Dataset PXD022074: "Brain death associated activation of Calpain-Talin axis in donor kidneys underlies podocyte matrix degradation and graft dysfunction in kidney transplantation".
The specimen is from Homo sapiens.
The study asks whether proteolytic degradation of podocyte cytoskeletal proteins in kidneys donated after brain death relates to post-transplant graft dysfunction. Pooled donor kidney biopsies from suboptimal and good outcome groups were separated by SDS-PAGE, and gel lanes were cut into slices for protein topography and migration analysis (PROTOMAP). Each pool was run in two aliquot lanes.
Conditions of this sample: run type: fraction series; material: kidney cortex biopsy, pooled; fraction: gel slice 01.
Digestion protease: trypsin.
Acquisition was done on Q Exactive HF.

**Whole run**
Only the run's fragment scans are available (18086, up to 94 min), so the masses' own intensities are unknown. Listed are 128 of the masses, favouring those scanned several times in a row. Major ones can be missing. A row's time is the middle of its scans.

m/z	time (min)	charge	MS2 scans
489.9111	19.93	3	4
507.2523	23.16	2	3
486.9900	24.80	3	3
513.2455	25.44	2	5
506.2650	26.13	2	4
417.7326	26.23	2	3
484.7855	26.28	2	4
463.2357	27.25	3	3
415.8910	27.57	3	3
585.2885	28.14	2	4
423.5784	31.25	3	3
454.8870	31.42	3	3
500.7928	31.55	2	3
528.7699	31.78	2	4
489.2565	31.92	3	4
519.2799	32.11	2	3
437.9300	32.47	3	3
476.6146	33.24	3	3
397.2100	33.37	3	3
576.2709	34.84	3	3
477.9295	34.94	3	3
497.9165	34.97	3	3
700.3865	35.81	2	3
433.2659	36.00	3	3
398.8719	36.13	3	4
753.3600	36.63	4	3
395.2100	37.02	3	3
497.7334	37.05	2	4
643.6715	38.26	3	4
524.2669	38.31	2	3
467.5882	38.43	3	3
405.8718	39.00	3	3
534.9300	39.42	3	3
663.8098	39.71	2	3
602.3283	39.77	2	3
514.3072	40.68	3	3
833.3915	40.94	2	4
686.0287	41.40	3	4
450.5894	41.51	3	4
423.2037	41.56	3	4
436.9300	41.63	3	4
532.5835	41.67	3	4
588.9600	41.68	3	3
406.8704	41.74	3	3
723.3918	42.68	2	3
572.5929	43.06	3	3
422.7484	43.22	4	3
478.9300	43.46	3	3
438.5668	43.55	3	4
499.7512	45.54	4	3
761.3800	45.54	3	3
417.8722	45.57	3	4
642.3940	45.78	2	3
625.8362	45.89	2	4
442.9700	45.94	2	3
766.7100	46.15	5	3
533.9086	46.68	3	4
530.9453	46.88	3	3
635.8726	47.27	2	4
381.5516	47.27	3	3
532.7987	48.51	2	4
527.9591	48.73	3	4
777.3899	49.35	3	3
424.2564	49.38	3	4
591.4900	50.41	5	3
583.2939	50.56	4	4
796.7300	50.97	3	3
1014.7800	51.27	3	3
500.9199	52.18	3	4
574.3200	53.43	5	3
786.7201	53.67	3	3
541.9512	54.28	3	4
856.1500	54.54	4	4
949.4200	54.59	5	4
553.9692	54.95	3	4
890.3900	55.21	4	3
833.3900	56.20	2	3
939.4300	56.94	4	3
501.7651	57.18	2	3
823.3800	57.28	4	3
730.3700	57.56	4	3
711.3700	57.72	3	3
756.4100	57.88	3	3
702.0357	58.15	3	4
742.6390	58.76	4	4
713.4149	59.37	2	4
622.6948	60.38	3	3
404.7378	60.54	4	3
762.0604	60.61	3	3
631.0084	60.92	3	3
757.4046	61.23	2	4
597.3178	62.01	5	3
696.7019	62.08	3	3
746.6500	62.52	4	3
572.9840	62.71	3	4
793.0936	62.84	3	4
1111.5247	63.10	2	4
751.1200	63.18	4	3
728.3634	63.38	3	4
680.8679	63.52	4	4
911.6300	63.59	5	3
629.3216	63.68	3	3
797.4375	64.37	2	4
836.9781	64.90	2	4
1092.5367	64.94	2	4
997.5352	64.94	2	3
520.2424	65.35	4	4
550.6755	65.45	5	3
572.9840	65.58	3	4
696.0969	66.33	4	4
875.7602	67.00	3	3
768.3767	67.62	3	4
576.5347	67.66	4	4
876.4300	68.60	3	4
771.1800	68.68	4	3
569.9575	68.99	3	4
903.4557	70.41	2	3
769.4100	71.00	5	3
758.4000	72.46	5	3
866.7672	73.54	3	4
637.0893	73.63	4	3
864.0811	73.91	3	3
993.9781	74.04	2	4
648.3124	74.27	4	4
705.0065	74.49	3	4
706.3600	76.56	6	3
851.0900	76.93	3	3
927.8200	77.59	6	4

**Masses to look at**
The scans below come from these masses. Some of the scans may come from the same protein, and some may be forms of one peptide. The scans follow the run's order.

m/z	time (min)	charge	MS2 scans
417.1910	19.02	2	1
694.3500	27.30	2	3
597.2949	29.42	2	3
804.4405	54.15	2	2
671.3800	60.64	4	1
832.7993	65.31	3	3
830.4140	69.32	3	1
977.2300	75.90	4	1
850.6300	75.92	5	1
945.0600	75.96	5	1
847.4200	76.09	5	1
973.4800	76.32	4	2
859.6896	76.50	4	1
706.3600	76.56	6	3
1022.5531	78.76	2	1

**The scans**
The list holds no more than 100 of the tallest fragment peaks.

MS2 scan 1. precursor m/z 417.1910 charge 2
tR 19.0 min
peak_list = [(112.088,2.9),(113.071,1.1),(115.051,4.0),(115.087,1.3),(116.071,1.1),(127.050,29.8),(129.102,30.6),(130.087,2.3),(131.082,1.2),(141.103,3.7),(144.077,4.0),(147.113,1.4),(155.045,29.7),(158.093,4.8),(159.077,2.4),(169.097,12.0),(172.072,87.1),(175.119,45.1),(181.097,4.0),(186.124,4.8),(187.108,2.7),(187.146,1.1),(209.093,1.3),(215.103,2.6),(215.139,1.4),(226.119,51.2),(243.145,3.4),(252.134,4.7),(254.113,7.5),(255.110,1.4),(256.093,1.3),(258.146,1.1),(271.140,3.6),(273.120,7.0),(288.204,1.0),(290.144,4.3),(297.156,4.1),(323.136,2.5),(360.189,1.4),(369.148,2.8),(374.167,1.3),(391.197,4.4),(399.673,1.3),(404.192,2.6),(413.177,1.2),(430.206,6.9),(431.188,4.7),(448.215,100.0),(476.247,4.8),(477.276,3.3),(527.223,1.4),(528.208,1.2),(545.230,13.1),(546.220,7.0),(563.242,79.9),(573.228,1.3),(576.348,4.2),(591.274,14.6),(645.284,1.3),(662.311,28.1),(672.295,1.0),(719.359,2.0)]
Fragment matches: 175.119 y1 | 290.144 y2 | 391.197 y3 | 448.215 y4 | 563.242 y5 | 662.311 y6 | 172.072 b2 | 271.140 b3 | 158.093 y1-NH3 | 273.120 y2-NH3 | 374.167 y3-NH3 | 430.206 y4-H2O | 431.188 y4-NH3 | 545.230 y5-H2O | 546.220 y5-NH3 | 645.284 y6-NH3 | 155.045 b2-NH3 | 254.113 b3-NH3 | 144.077 a2 | 243.145 a3 | 131.082 internal-GT-CO | 159.077 internal-GT | 187.108 internal-VD-CO | 215.103 internal-VD | 112.088 imm R-NH3
Proposed sequence: GNVDGTDR - 0.99
Protein: Low-density lipoprotein receptor-related protein 2 (LRP2, P98164)

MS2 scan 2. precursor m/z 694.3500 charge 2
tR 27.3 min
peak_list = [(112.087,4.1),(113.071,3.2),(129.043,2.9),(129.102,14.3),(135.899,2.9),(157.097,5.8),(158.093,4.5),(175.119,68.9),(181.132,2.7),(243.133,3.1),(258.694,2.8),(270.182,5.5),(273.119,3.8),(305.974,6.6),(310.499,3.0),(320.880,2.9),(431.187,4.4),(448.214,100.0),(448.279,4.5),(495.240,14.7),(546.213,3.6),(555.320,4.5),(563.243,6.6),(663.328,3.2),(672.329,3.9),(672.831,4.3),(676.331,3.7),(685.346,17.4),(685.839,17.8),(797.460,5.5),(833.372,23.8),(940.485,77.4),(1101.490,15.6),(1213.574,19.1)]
Against scan 1, this peptide measures about 554.32 Da heavier. The peaks in common include scan 1's y1, y4 and y5.
Fragment matches: 175.119 y1 | 448.214 y4 | 563.243 y5 | 833.372 y8 | 495.240 y9²⁺ | 157.097 b2 | 270.182 b3 | 555.320 b5 | 940.485 b9 | 1213.574 b12 | 158.093 y1-NH3 | 273.119 y2-NH3 | 431.187 y4-NH3 | 546.213 y5-NH3 | 1101.490 y10-NH3 | 129.102 a2 | 685.346 parent-H2O²⁺ | 685.839 parent-NH3²⁺ | 243.133 internal-IE | 112.087 imm R-NH3
Proposed sequence: GVIERGNVDGTDR - 0.99
Protein: Low-density lipoprotein receptor-related protein 2 (LRP2, P98164)

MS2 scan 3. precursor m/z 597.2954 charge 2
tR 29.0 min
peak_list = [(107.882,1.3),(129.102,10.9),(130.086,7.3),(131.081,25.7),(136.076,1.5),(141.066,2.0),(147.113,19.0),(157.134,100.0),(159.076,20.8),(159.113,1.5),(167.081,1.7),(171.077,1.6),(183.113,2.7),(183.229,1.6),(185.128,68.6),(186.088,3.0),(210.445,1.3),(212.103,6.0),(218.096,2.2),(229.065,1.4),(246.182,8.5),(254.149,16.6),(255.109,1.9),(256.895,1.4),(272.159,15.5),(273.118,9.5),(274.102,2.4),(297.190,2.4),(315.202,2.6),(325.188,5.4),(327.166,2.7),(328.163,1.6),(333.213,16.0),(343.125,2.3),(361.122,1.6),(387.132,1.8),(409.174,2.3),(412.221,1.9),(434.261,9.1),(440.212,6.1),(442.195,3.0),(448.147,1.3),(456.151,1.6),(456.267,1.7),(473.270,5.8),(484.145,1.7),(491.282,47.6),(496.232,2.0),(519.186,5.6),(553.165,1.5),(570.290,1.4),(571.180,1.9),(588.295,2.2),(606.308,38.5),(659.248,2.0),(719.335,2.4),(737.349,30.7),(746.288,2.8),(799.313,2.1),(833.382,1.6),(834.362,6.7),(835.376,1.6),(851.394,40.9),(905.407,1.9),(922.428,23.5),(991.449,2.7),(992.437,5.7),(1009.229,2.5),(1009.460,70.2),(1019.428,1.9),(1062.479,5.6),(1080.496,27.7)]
Fragment matches: 147.113 y1 | 246.182 y2 | 333.213 y3 | 434.261 y4 | 491.282 y5 | 606.308 y6 | 737.349 y7 | 851.394 y8 | 922.428 y9 | 1009.460 y10 | 1080.496 y11 | 185.128 b2 | 272.159 b3 | 129.102 y1-H2O | 130.086 y1-NH3 | 315.202 y3-H2O | 473.270 y5-H2O | 719.335 y7-H2O | 833.382 y8-H2O | 834.362 y8-NH3 | 905.407 y9-NH3 | 991.449 y10-H2O | 992.437 y10-NH3 | 496.232 y10-H2O²⁺ | 1062.479 y11-H2O | 254.149 b3-H2O | 325.188 b4-H2O | 440.212 b5-NH3 | 157.134 a2 | 588.295 parent-H2O²⁺ | 131.081 internal-AS-CO | 141.066 internal-AS-H2O | 159.076 internal-AS | 186.088 internal-AN | 255.109 internal-SAN-H2O | 273.118 internal-SAN | 274.102 internal-DGT
Proposed sequence: IASANMDGTSVK - 0.99
Protein: Low-density lipoprotein receptor-related protein 2 (LRP2, P98164)

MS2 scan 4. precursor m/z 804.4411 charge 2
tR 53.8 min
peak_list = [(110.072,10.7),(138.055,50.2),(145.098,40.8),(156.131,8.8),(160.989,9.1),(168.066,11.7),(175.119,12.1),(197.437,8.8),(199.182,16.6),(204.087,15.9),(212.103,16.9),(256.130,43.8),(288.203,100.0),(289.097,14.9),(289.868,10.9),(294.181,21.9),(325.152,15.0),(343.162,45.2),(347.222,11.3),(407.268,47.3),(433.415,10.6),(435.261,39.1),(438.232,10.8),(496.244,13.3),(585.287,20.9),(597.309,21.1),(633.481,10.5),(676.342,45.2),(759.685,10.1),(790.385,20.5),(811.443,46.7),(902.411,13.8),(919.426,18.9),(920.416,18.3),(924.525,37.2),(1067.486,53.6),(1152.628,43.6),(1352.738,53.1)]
Fragment matches: 175.119 y1 | 288.203 y2 | 597.309 y5 | 811.443 y7 | 924.525 y8 | 1152.628 y10 | 1352.738 y12 | 256.130 b2 | 343.162 b3 | 585.287 b5 | 325.152 b3-H2O | 438.232 b4-H2O | 110.072 imm H
Proposed sequence: (+26.02)-TQSIEVLTLHGDIR - 0.80; something else - 0.20
Protein: Low-density lipoprotein receptor-related protein 2 (LRP2, P98164), if the peptide is right

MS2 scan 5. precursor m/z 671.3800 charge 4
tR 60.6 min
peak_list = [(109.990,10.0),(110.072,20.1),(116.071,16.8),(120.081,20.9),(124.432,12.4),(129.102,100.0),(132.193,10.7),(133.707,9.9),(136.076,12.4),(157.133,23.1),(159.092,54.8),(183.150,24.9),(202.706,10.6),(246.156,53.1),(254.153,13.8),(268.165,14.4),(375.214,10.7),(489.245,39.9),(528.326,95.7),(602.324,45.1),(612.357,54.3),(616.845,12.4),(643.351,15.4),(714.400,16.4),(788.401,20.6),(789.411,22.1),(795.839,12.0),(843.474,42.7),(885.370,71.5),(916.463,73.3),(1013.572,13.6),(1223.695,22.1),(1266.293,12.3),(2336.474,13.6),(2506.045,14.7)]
Fragment matches: 528.326 y5 | 643.351 y6 | 843.474 y8 | 1013.572 y10 | 1223.695 y12 | 612.357 y12²⁺ | 714.400 y14²⁺ | 129.102 y1-H2O | 268.165 internal-PIG | 120.081 imm F
Proposed sequence: KTLIANDGTALGVGFPIGITVDPARGK at M+1 - 0.50; KTLIAN(+0.98)DGTALGVGFPIGITVDPARGK - 0.10; something else - 0.40
A deamidated peptide is hard to tell from a heavier isotope of the unmodified one.
Protein: Low-density lipoprotein receptor-related protein 2 (LRP2, P98164), if the peptide is right

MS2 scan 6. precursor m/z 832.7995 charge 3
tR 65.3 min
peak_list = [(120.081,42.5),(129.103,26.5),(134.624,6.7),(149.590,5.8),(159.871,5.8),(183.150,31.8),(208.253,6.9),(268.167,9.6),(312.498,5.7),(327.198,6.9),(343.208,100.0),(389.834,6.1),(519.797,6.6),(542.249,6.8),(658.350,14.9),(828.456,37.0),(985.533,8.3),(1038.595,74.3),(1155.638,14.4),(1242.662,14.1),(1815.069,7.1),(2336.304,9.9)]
Fragment matches: 343.208 y3 | 658.350 y6 | 828.456 y8 | 1038.595 y10 | 519.797 y10²⁺ | 1242.662 y12 | 985.533 b10 | 1155.638 b12 | 268.167 internal-PIG | 120.081 imm F
Proposed sequence: KTLIANDGTALGVGFPIGITVDPAR - 0.90
Protein: Low-density lipoprotein receptor-related protein 2 (LRP2, P98164)

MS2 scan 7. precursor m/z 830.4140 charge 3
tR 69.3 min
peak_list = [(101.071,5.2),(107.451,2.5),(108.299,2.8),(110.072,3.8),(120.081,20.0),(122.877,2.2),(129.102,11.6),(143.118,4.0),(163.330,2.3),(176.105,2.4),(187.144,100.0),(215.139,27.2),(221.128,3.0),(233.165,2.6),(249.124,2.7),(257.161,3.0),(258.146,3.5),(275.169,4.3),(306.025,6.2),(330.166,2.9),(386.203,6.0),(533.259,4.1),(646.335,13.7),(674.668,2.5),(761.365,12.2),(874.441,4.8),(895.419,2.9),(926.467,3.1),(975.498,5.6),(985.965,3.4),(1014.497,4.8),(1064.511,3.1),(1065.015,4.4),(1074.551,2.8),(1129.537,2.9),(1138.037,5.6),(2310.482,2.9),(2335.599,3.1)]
Fragment matches: 275.169 y2 | 533.259 y4 | 646.335 y5 | 761.365 y6 | 874.441 y7 | 975.498 y8 | 1074.551 y9 | 1064.511 y18²⁺ | 1138.037 y19²⁺ | 215.139 b2 | 129.102 y1-H2O | 257.161 y2-H2O | 258.146 y2-NH3 | 386.203 y3-H2O | 1129.537 y19-NH3²⁺ | 187.144 a2 | 221.128 internal-FT-CO | 249.124 internal-FT | 330.166 internal-TLD | 101.071 imm Q | 110.072 imm H | 120.081 imm F | 1065.015 y18²⁺+i
Proposed sequence: TLFTGNLEHLEC(+57.02)VTLDIEEQK - 0.90
Protein: Low-density lipoprotein receptor-related protein 2 (LRP2, P98164)

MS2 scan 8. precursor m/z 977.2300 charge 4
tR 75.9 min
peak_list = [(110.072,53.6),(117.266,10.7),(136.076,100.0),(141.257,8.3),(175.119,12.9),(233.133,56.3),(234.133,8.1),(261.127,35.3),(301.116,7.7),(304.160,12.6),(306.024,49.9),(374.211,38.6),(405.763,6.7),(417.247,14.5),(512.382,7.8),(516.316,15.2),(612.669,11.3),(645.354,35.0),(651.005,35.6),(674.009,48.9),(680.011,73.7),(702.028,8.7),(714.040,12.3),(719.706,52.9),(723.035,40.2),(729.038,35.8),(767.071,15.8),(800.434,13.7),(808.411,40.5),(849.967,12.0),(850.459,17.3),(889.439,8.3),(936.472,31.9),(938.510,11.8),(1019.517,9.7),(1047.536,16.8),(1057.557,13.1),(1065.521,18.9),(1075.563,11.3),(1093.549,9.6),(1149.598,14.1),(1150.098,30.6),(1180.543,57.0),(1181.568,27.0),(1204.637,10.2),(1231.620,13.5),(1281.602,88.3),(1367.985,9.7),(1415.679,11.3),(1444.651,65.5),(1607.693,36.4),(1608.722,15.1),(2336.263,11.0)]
Fragment matches: 175.119 y1 | 304.160 y2 | 417.247 y3 | 516.316 y4 | 645.354 y5 | 808.411 y6 | 936.472 y7 | 1065.521 y8 | 1180.543 y9 | 1281.602 y10 | 1444.651 y11 | 1607.693 y12 | 1415.679 y23²⁺ | 261.127 b2 | 374.211 b3 | 938.510 b8 | 1075.563 b9 | 800.434 b14²⁺ | 849.967 b15²⁺ | 612.669 b16³⁺ | 651.005 b17³⁺ | 1019.517 b18²⁺ | 680.011 b18³⁺ | 729.038 b19³⁺ | 1149.598 b20²⁺ | 1057.557 b9-H2O | 233.133 a2 | 110.072 imm H | 136.076 imm Y | 1150.098 b20²⁺+i
Proposed sequence: M(+15.99)ILVHQLSHPWGIAVHDSFLYYTDEQYEVIER at M+1 - 0.98
Protein: Low-density lipoprotein receptor-related protein 2 (LRP2, P98164)

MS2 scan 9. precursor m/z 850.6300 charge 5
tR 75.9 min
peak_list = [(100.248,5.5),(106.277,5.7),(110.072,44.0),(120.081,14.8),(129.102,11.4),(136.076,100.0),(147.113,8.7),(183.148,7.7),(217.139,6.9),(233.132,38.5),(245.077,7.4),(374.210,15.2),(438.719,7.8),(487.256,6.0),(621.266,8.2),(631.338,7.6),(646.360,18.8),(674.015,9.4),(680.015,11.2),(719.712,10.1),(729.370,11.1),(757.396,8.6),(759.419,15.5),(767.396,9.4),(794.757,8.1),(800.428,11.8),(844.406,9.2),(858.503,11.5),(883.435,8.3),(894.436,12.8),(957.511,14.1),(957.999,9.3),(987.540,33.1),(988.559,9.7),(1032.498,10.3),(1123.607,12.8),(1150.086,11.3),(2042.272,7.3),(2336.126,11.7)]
Fragment matches: 147.113 y1 | 646.360 y5 | 858.503 y7 | 987.540 y8 | 883.435 y21³⁺ | 374.210 b3 | 800.428 b14²⁺ | 680.015 b18³⁺ | 129.102 y1-H2O | 233.132 a2 | 245.077 internal-DE | 110.072 imm H | 120.081 imm F | 136.076 imm Y
Proposed sequence: M(+15.99)ILVHQLSHPWGIAVHDSFLYYTDEQYEVIERVDK at M+2 - 0.45; M(+15.99)ILVHQLSHPWGIAVHDSFLYYTDEQ(+0.98)YEVIERVDK at M+1 - 0.15; something else - 0.40
A deamidated peptide is hard to tell from a heavier isotope of the unmodified one.
Protein: Low-density lipoprotein receptor-related protein 2 (LRP2, P98164), if the peptide is right

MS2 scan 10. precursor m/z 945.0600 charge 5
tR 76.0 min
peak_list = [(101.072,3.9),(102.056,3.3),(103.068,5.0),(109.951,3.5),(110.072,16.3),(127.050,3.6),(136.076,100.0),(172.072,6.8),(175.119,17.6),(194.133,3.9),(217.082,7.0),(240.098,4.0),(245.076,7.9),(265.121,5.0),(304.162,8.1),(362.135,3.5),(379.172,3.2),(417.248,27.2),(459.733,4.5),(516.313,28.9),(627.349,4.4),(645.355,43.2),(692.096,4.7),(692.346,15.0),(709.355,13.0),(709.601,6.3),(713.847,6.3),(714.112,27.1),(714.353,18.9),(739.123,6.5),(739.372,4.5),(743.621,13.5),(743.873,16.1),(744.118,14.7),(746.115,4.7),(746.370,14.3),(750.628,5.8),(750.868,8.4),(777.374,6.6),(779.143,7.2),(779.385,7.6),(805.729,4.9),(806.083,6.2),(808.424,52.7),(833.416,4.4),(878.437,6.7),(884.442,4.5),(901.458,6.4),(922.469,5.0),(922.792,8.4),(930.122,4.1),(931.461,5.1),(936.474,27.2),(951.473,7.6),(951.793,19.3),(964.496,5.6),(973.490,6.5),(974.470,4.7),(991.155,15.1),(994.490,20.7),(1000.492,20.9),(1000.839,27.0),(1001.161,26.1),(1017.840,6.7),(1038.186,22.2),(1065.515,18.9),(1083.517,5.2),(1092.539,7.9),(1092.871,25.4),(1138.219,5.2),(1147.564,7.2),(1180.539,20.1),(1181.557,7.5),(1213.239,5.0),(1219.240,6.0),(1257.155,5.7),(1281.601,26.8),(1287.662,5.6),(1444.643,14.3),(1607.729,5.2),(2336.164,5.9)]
Fragment matches: 175.119 y1 | 304.162 y2 | 417.248 y3 | 516.313 y4 | 645.355 y5 | 808.424 y6 | 936.474 y7 | 1065.515 y8 | 1180.539 y9 | 1281.601 y10 | 1444.643 y11 | 1607.729 y12 | 172.072 b2 | 833.416 b15²⁺ | 1257.155 b23²⁺ | 922.469 b25³⁺ | 951.473 b26³⁺ | 1000.492 b27³⁺ | 1038.186 b28³⁺ | 1092.539 b29³⁺ | 627.349 y5-H2O | 459.733 y7-H2O²⁺ | 217.082 internal-TD | 245.076 internal-DE | 265.121 internal-YT | 101.072 imm Q | 102.056 imm E | 110.072 imm H | 136.076 imm Y | 1092.871 b29³⁺+i
Proposed sequence: GNVDGTDRM(+15.99)ILVHQLSHPWGIAVHDSFLYYTDEQYEVIER at M+2 - 0.55; GNVDGTDRM(+15.99)ILVHQ(+0.98)LSHPWGIAVHDSFLYYTDEQYEVIER at M+1 - 0.25; GN(+0.98)VDGTDRM(+15.99)ILVHQLSHPWGIAVHDSFLYYTDEQYEVIER at M+1 - 0.10; something else - 0.10
A deamidated peptide is hard to tell from a heavier isotope of the unmodified one.
Protein: Low-density lipoprotein receptor-related protein 2 (LRP2, P98164)

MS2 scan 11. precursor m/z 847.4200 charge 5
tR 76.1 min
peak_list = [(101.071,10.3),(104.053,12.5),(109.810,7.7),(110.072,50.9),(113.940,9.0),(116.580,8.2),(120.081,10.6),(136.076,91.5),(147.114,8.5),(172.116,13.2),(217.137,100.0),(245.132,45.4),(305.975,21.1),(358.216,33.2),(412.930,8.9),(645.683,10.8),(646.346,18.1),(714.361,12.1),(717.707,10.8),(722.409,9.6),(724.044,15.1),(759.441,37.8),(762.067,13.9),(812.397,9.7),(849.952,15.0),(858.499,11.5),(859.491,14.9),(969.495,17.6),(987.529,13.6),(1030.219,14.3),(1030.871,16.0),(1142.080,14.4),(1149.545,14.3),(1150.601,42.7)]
Fragment matches: 147.114 y1 | 646.346 y5 | 759.441 y6 | 858.499 y7 | 987.529 y8 | 1150.601 y9 | 812.397 y13²⁺ | 245.132 b2 | 358.216 b3 | 722.409 b6 | 645.683 b17³⁺ | 217.137 a2 | 101.071 imm Q | 104.053 imm M | 110.072 imm H | 120.081 imm F | 136.076 imm Y
Proposed sequence: MILVHQLSHPWGIAVHDSFLYYTDEQYEVIERVDK at M+2 - 0.45; MILVHQLSHPWGIAVHDSFLYYTDEQ(+0.98)YEVIERVDK at M+1 - 0.30; MILVHQ(+0.98)LSHPWGIAVHDSFLYYTDEQYEVIERVDK at M+1 - 0.10
A deamidated peptide is hard to tell from a heavier isotope of the unmodified one.
Protein: Low-density lipoprotein receptor-related protein 2 (LRP2, P98164)

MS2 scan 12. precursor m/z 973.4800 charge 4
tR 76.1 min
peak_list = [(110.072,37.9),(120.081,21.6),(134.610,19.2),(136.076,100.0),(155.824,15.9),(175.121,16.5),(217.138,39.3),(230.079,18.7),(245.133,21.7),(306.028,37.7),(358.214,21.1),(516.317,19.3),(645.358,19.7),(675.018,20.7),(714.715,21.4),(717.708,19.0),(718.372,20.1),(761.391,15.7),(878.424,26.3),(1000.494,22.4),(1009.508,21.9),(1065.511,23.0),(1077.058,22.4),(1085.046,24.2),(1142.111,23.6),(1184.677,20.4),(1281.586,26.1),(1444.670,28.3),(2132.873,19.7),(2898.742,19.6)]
Fragment matches: 175.121 y1 | 516.317 y4 | 645.358 y5 | 1065.511 y8 | 1281.586 y10 | 1444.670 y11 | 245.133 b2 | 358.214 b3 | 1085.046 b19²⁺ | 761.391 b20³⁺ | 217.138 a2 | 110.072 imm H | 120.081 imm F | 136.076 imm Y
Proposed sequence: MILVHQLSHPWGIAVHDSFLYYTDEQYEVIER at M+2 - 0.85; MILVHQ(+0.98)LSHPWGIAVHDSFLYYTDEQYEVIER at M+1 - 0.05
A deamidated peptide is hard to tell from a heavier isotope of the unmodified one.
Protein: Low-density lipoprotein receptor-related protein 2 (LRP2, P98164)

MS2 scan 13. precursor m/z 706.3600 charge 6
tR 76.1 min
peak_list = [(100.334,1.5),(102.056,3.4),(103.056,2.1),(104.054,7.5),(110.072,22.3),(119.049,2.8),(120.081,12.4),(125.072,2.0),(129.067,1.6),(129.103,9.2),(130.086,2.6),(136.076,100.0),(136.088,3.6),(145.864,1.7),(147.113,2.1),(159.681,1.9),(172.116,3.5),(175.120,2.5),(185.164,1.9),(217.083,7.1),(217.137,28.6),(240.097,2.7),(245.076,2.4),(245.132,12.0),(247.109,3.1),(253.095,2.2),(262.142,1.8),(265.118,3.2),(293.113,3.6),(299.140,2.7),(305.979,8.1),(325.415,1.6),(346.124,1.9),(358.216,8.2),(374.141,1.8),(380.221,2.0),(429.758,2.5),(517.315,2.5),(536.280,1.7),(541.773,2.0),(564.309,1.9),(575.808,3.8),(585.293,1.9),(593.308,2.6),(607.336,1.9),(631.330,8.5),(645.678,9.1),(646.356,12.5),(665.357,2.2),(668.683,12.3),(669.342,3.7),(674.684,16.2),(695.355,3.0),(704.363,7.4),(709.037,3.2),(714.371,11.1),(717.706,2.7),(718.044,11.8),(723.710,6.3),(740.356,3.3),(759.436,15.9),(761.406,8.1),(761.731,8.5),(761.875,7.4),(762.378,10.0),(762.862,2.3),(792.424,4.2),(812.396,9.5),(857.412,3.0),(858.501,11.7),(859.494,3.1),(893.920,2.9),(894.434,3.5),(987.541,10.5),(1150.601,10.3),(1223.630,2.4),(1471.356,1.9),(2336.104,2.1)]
Fragment matches: 147.113 y1 | 262.142 y2 | 517.315 y4 | 646.356 y5 | 759.436 y6 | 380.221 y6²⁺ | 858.501 y7 | 429.758 y7²⁺ | 987.541 y8 | 1150.601 y9 | 575.808 y9²⁺ | 704.363 y11²⁺ | 761.875 y12²⁺ | 812.396 y13²⁺ | 893.920 y14²⁺ | 245.132 b2 | 358.216 b3 | 792.424 b14²⁺ | 607.336 b16³⁺ | 645.678 b17³⁺ | 674.684 b18³⁺ | 723.710 b19³⁺ | 761.406 b20³⁺ | 129.103 y1-H2O | 130.086 y1-NH3 | 631.330 y10-NH3²⁺ | 695.355 y11-H2O²⁺ | 217.137 a2 | 217.083 internal-TD | 245.076 internal-DE | 247.109 internal-YT-H2O | 253.095 internal-HD | 265.118 internal-YT | 293.113 internal-YE | 346.124 internal-TDE | 102.056 imm E | 104.054 imm M | 110.072 imm H | 120.081 imm F | 136.076 imm Y | 762.378 y12²⁺+i
Proposed sequence: MILVHQLSHPWGIAVHDSFLYYTDEQYEVIERVDK at M+2 - 0.98
Protein: Low-density lipoprotein receptor-related protein 2 (LRP2, P98164)

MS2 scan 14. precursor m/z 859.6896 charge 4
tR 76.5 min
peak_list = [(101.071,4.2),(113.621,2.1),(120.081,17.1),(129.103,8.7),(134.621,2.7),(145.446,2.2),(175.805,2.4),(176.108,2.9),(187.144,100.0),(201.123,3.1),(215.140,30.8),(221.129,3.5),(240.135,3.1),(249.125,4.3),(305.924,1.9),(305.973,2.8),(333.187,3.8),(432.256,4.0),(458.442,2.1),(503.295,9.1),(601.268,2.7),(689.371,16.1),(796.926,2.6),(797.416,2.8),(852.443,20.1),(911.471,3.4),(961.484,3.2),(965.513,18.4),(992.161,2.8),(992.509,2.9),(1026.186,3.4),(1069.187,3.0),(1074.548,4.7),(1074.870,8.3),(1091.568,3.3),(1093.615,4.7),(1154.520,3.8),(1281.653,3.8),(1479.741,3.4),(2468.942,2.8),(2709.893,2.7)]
Fragment matches: 333.187 y3 | 432.256 y4 | 503.295 y5 | 689.371 y6 | 852.443 y7 | 965.513 y8 | 1093.615 y9 | 1479.741 y12 | 796.926 y13²⁺ | 1074.548 y27³⁺ | 215.140 b2 | 187.144 a2 | 201.123 internal-VT | 221.129 internal-FT-CO | 249.125 internal-FT | 101.071 imm Q | 120.081 imm F
Proposed sequence: TLFTGNLEHLEC(+57.02)VTLDIEEQKLYWAVTGR - 0.90
Protein: Low-density lipoprotein receptor-related protein 2 (LRP2, P98164)

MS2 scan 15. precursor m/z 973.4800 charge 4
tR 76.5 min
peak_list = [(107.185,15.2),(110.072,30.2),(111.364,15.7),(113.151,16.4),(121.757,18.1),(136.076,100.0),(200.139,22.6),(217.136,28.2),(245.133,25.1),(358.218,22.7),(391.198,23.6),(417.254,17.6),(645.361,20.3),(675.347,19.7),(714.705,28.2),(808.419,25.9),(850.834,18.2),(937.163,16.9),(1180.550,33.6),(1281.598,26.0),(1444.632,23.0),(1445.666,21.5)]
Fragment matches: 645.361 y5 | 808.419 y6 | 1180.550 y9 | 1281.598 y10 | 1444.632 y11 | 245.133 b2 | 358.218 b3 | 217.136 a2 | 110.072 imm H | 136.076 imm Y
Proposed sequence: MILVHQLSHPWGIAVHDSFLYYTDEQYEVIER at M+2 - 0.50; MILVHQ(+0.98)LSHPWGIAVHDSFLYYTDEQYEVIER at M+1 - 0.10; something else - 0.40
A deamidated peptide is hard to tell from a heavier isotope of the unmodified one.
Protein: Low-density lipoprotein receptor-related protein 2 (LRP2, P98164), if the peptide is right

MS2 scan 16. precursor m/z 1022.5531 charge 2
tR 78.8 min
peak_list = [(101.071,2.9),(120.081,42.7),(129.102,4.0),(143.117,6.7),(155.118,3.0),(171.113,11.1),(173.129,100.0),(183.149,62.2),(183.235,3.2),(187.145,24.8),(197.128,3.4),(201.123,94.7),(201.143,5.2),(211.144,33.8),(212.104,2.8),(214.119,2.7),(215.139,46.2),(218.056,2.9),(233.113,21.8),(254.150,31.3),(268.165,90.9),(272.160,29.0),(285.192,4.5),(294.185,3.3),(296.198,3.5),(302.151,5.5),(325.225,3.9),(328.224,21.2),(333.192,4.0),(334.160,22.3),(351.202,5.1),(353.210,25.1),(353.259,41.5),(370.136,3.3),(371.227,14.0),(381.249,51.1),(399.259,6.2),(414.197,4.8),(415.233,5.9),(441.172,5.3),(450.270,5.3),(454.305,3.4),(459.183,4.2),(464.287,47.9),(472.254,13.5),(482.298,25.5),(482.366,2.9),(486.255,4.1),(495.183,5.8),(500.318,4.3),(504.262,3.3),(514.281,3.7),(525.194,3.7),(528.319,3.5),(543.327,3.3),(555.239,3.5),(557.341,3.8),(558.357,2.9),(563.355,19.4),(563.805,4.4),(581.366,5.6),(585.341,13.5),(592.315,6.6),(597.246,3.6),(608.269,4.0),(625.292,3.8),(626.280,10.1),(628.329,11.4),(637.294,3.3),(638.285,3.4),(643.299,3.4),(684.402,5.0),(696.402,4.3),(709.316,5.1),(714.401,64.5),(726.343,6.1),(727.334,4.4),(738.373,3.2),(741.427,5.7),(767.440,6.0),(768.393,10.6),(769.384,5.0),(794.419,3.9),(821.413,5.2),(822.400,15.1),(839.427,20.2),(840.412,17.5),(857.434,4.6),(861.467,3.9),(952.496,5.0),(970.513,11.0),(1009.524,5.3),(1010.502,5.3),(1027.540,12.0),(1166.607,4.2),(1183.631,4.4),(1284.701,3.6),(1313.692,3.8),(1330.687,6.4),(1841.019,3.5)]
Fragment matches: 233.113 y2 | 334.160 y3 | 504.262 y5 | 714.401 y7 | 861.467 y8 | 215.139 b2 | 328.224 b3 | 399.259 b4 | 628.329 b6 | 857.434 b9 | 970.513 b10 | 1027.540 b11 | 1183.631 b13 | 1330.687 b14 | 486.255 y5-H2O | 197.128 b2-H2O | 381.249 b4-H2O | 768.393 b8-H2O | 839.427 b9-H2O | 840.412 b9-NH3 | 952.496 b10-H2O | 1009.524 b11-H2O | 1010.502 b11-NH3 | 1166.607 b13-NH3 | 187.145 a2 | 214.119 internal-GVG | 254.150 internal-GIT-H2O | 268.165 internal-PIG | 272.160 internal-GIT | 302.151 internal-GFP | 371.227 internal-GITV | 414.197 internal-IAND | 415.233 internal-GFPI | 482.298 internal-PIGIT | 581.366 internal-PIGITV | 120.081 imm F
Proposed sequence: TLIANDGTALGVGFPIGITVD - 0.99
Protein: Low-density lipoprotein receptor-related protein 2 (LRP2, P98164)

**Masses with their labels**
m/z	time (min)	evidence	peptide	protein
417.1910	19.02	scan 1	GNVDGTDR	LRP2
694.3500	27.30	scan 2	GVIERGNVDGTDR	LRP2
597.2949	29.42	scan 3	IASANMDGTSVK	LRP2
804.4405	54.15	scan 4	(+26.02)-TQSIEVLTLHGDIR (uncertain)	LRP2, if the peptide is right
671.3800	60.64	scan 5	KTLIANDGTALGVGFPIGITVDPARGK at M+1 (uncertain)	LRP2, if the peptide is right
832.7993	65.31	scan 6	KTLIANDGTALGVGFPIGITVDPAR	LRP2
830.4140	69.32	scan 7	TLFTGNLEHLEC(+57.02)VTLDIEEQK	LRP2
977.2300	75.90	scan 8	M(+15.99)ILVHQLSHPWGIAVHDSFLYYTDEQYEVIER at M+1	LRP2
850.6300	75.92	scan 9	M(+15.99)ILVHQLSHPWGIAVHDSFLYYTDEQYEVIERVDK at M+2 (only a guess)	LRP2, if the peptide is right
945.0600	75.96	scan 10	GNVDGTDRM(+15.99)ILVHQLSHPWGIAVHDSFLYYTDEQYEVIER at M+2 (uncertain)	LRP2
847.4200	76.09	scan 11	MILVHQLSHPWGIAVHDSFLYYTDEQYEVIERVDK at M+2 (uncertain)	LRP2
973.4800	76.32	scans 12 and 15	MILVHQLSHPWGIAVHDSFLYYTDEQYEVIER at M+2	LRP2
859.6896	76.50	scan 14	TLFTGNLEHLEC(+57.02)VTLDIEEQKLYWAVTGR	LRP2
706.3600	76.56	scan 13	MILVHQLSHPWGIAVHDSFLYYTDEQYEVIERVDK at M+2	LRP2
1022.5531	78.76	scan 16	TLIANDGTALGVGFPIGITVD	LRP2

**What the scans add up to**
- Scans 1, 2, 3, 6, 7, 8, 10, 11, 12, 13, 14 and 16: 10 peptides of Low-density lipoprotein receptor-related protein 2 (LRP2, P98164). These scans cover residues 1858-1882 and 1900-1988 of its 4655 residues. Scans 4, 5, 9 and 15 may belong here too.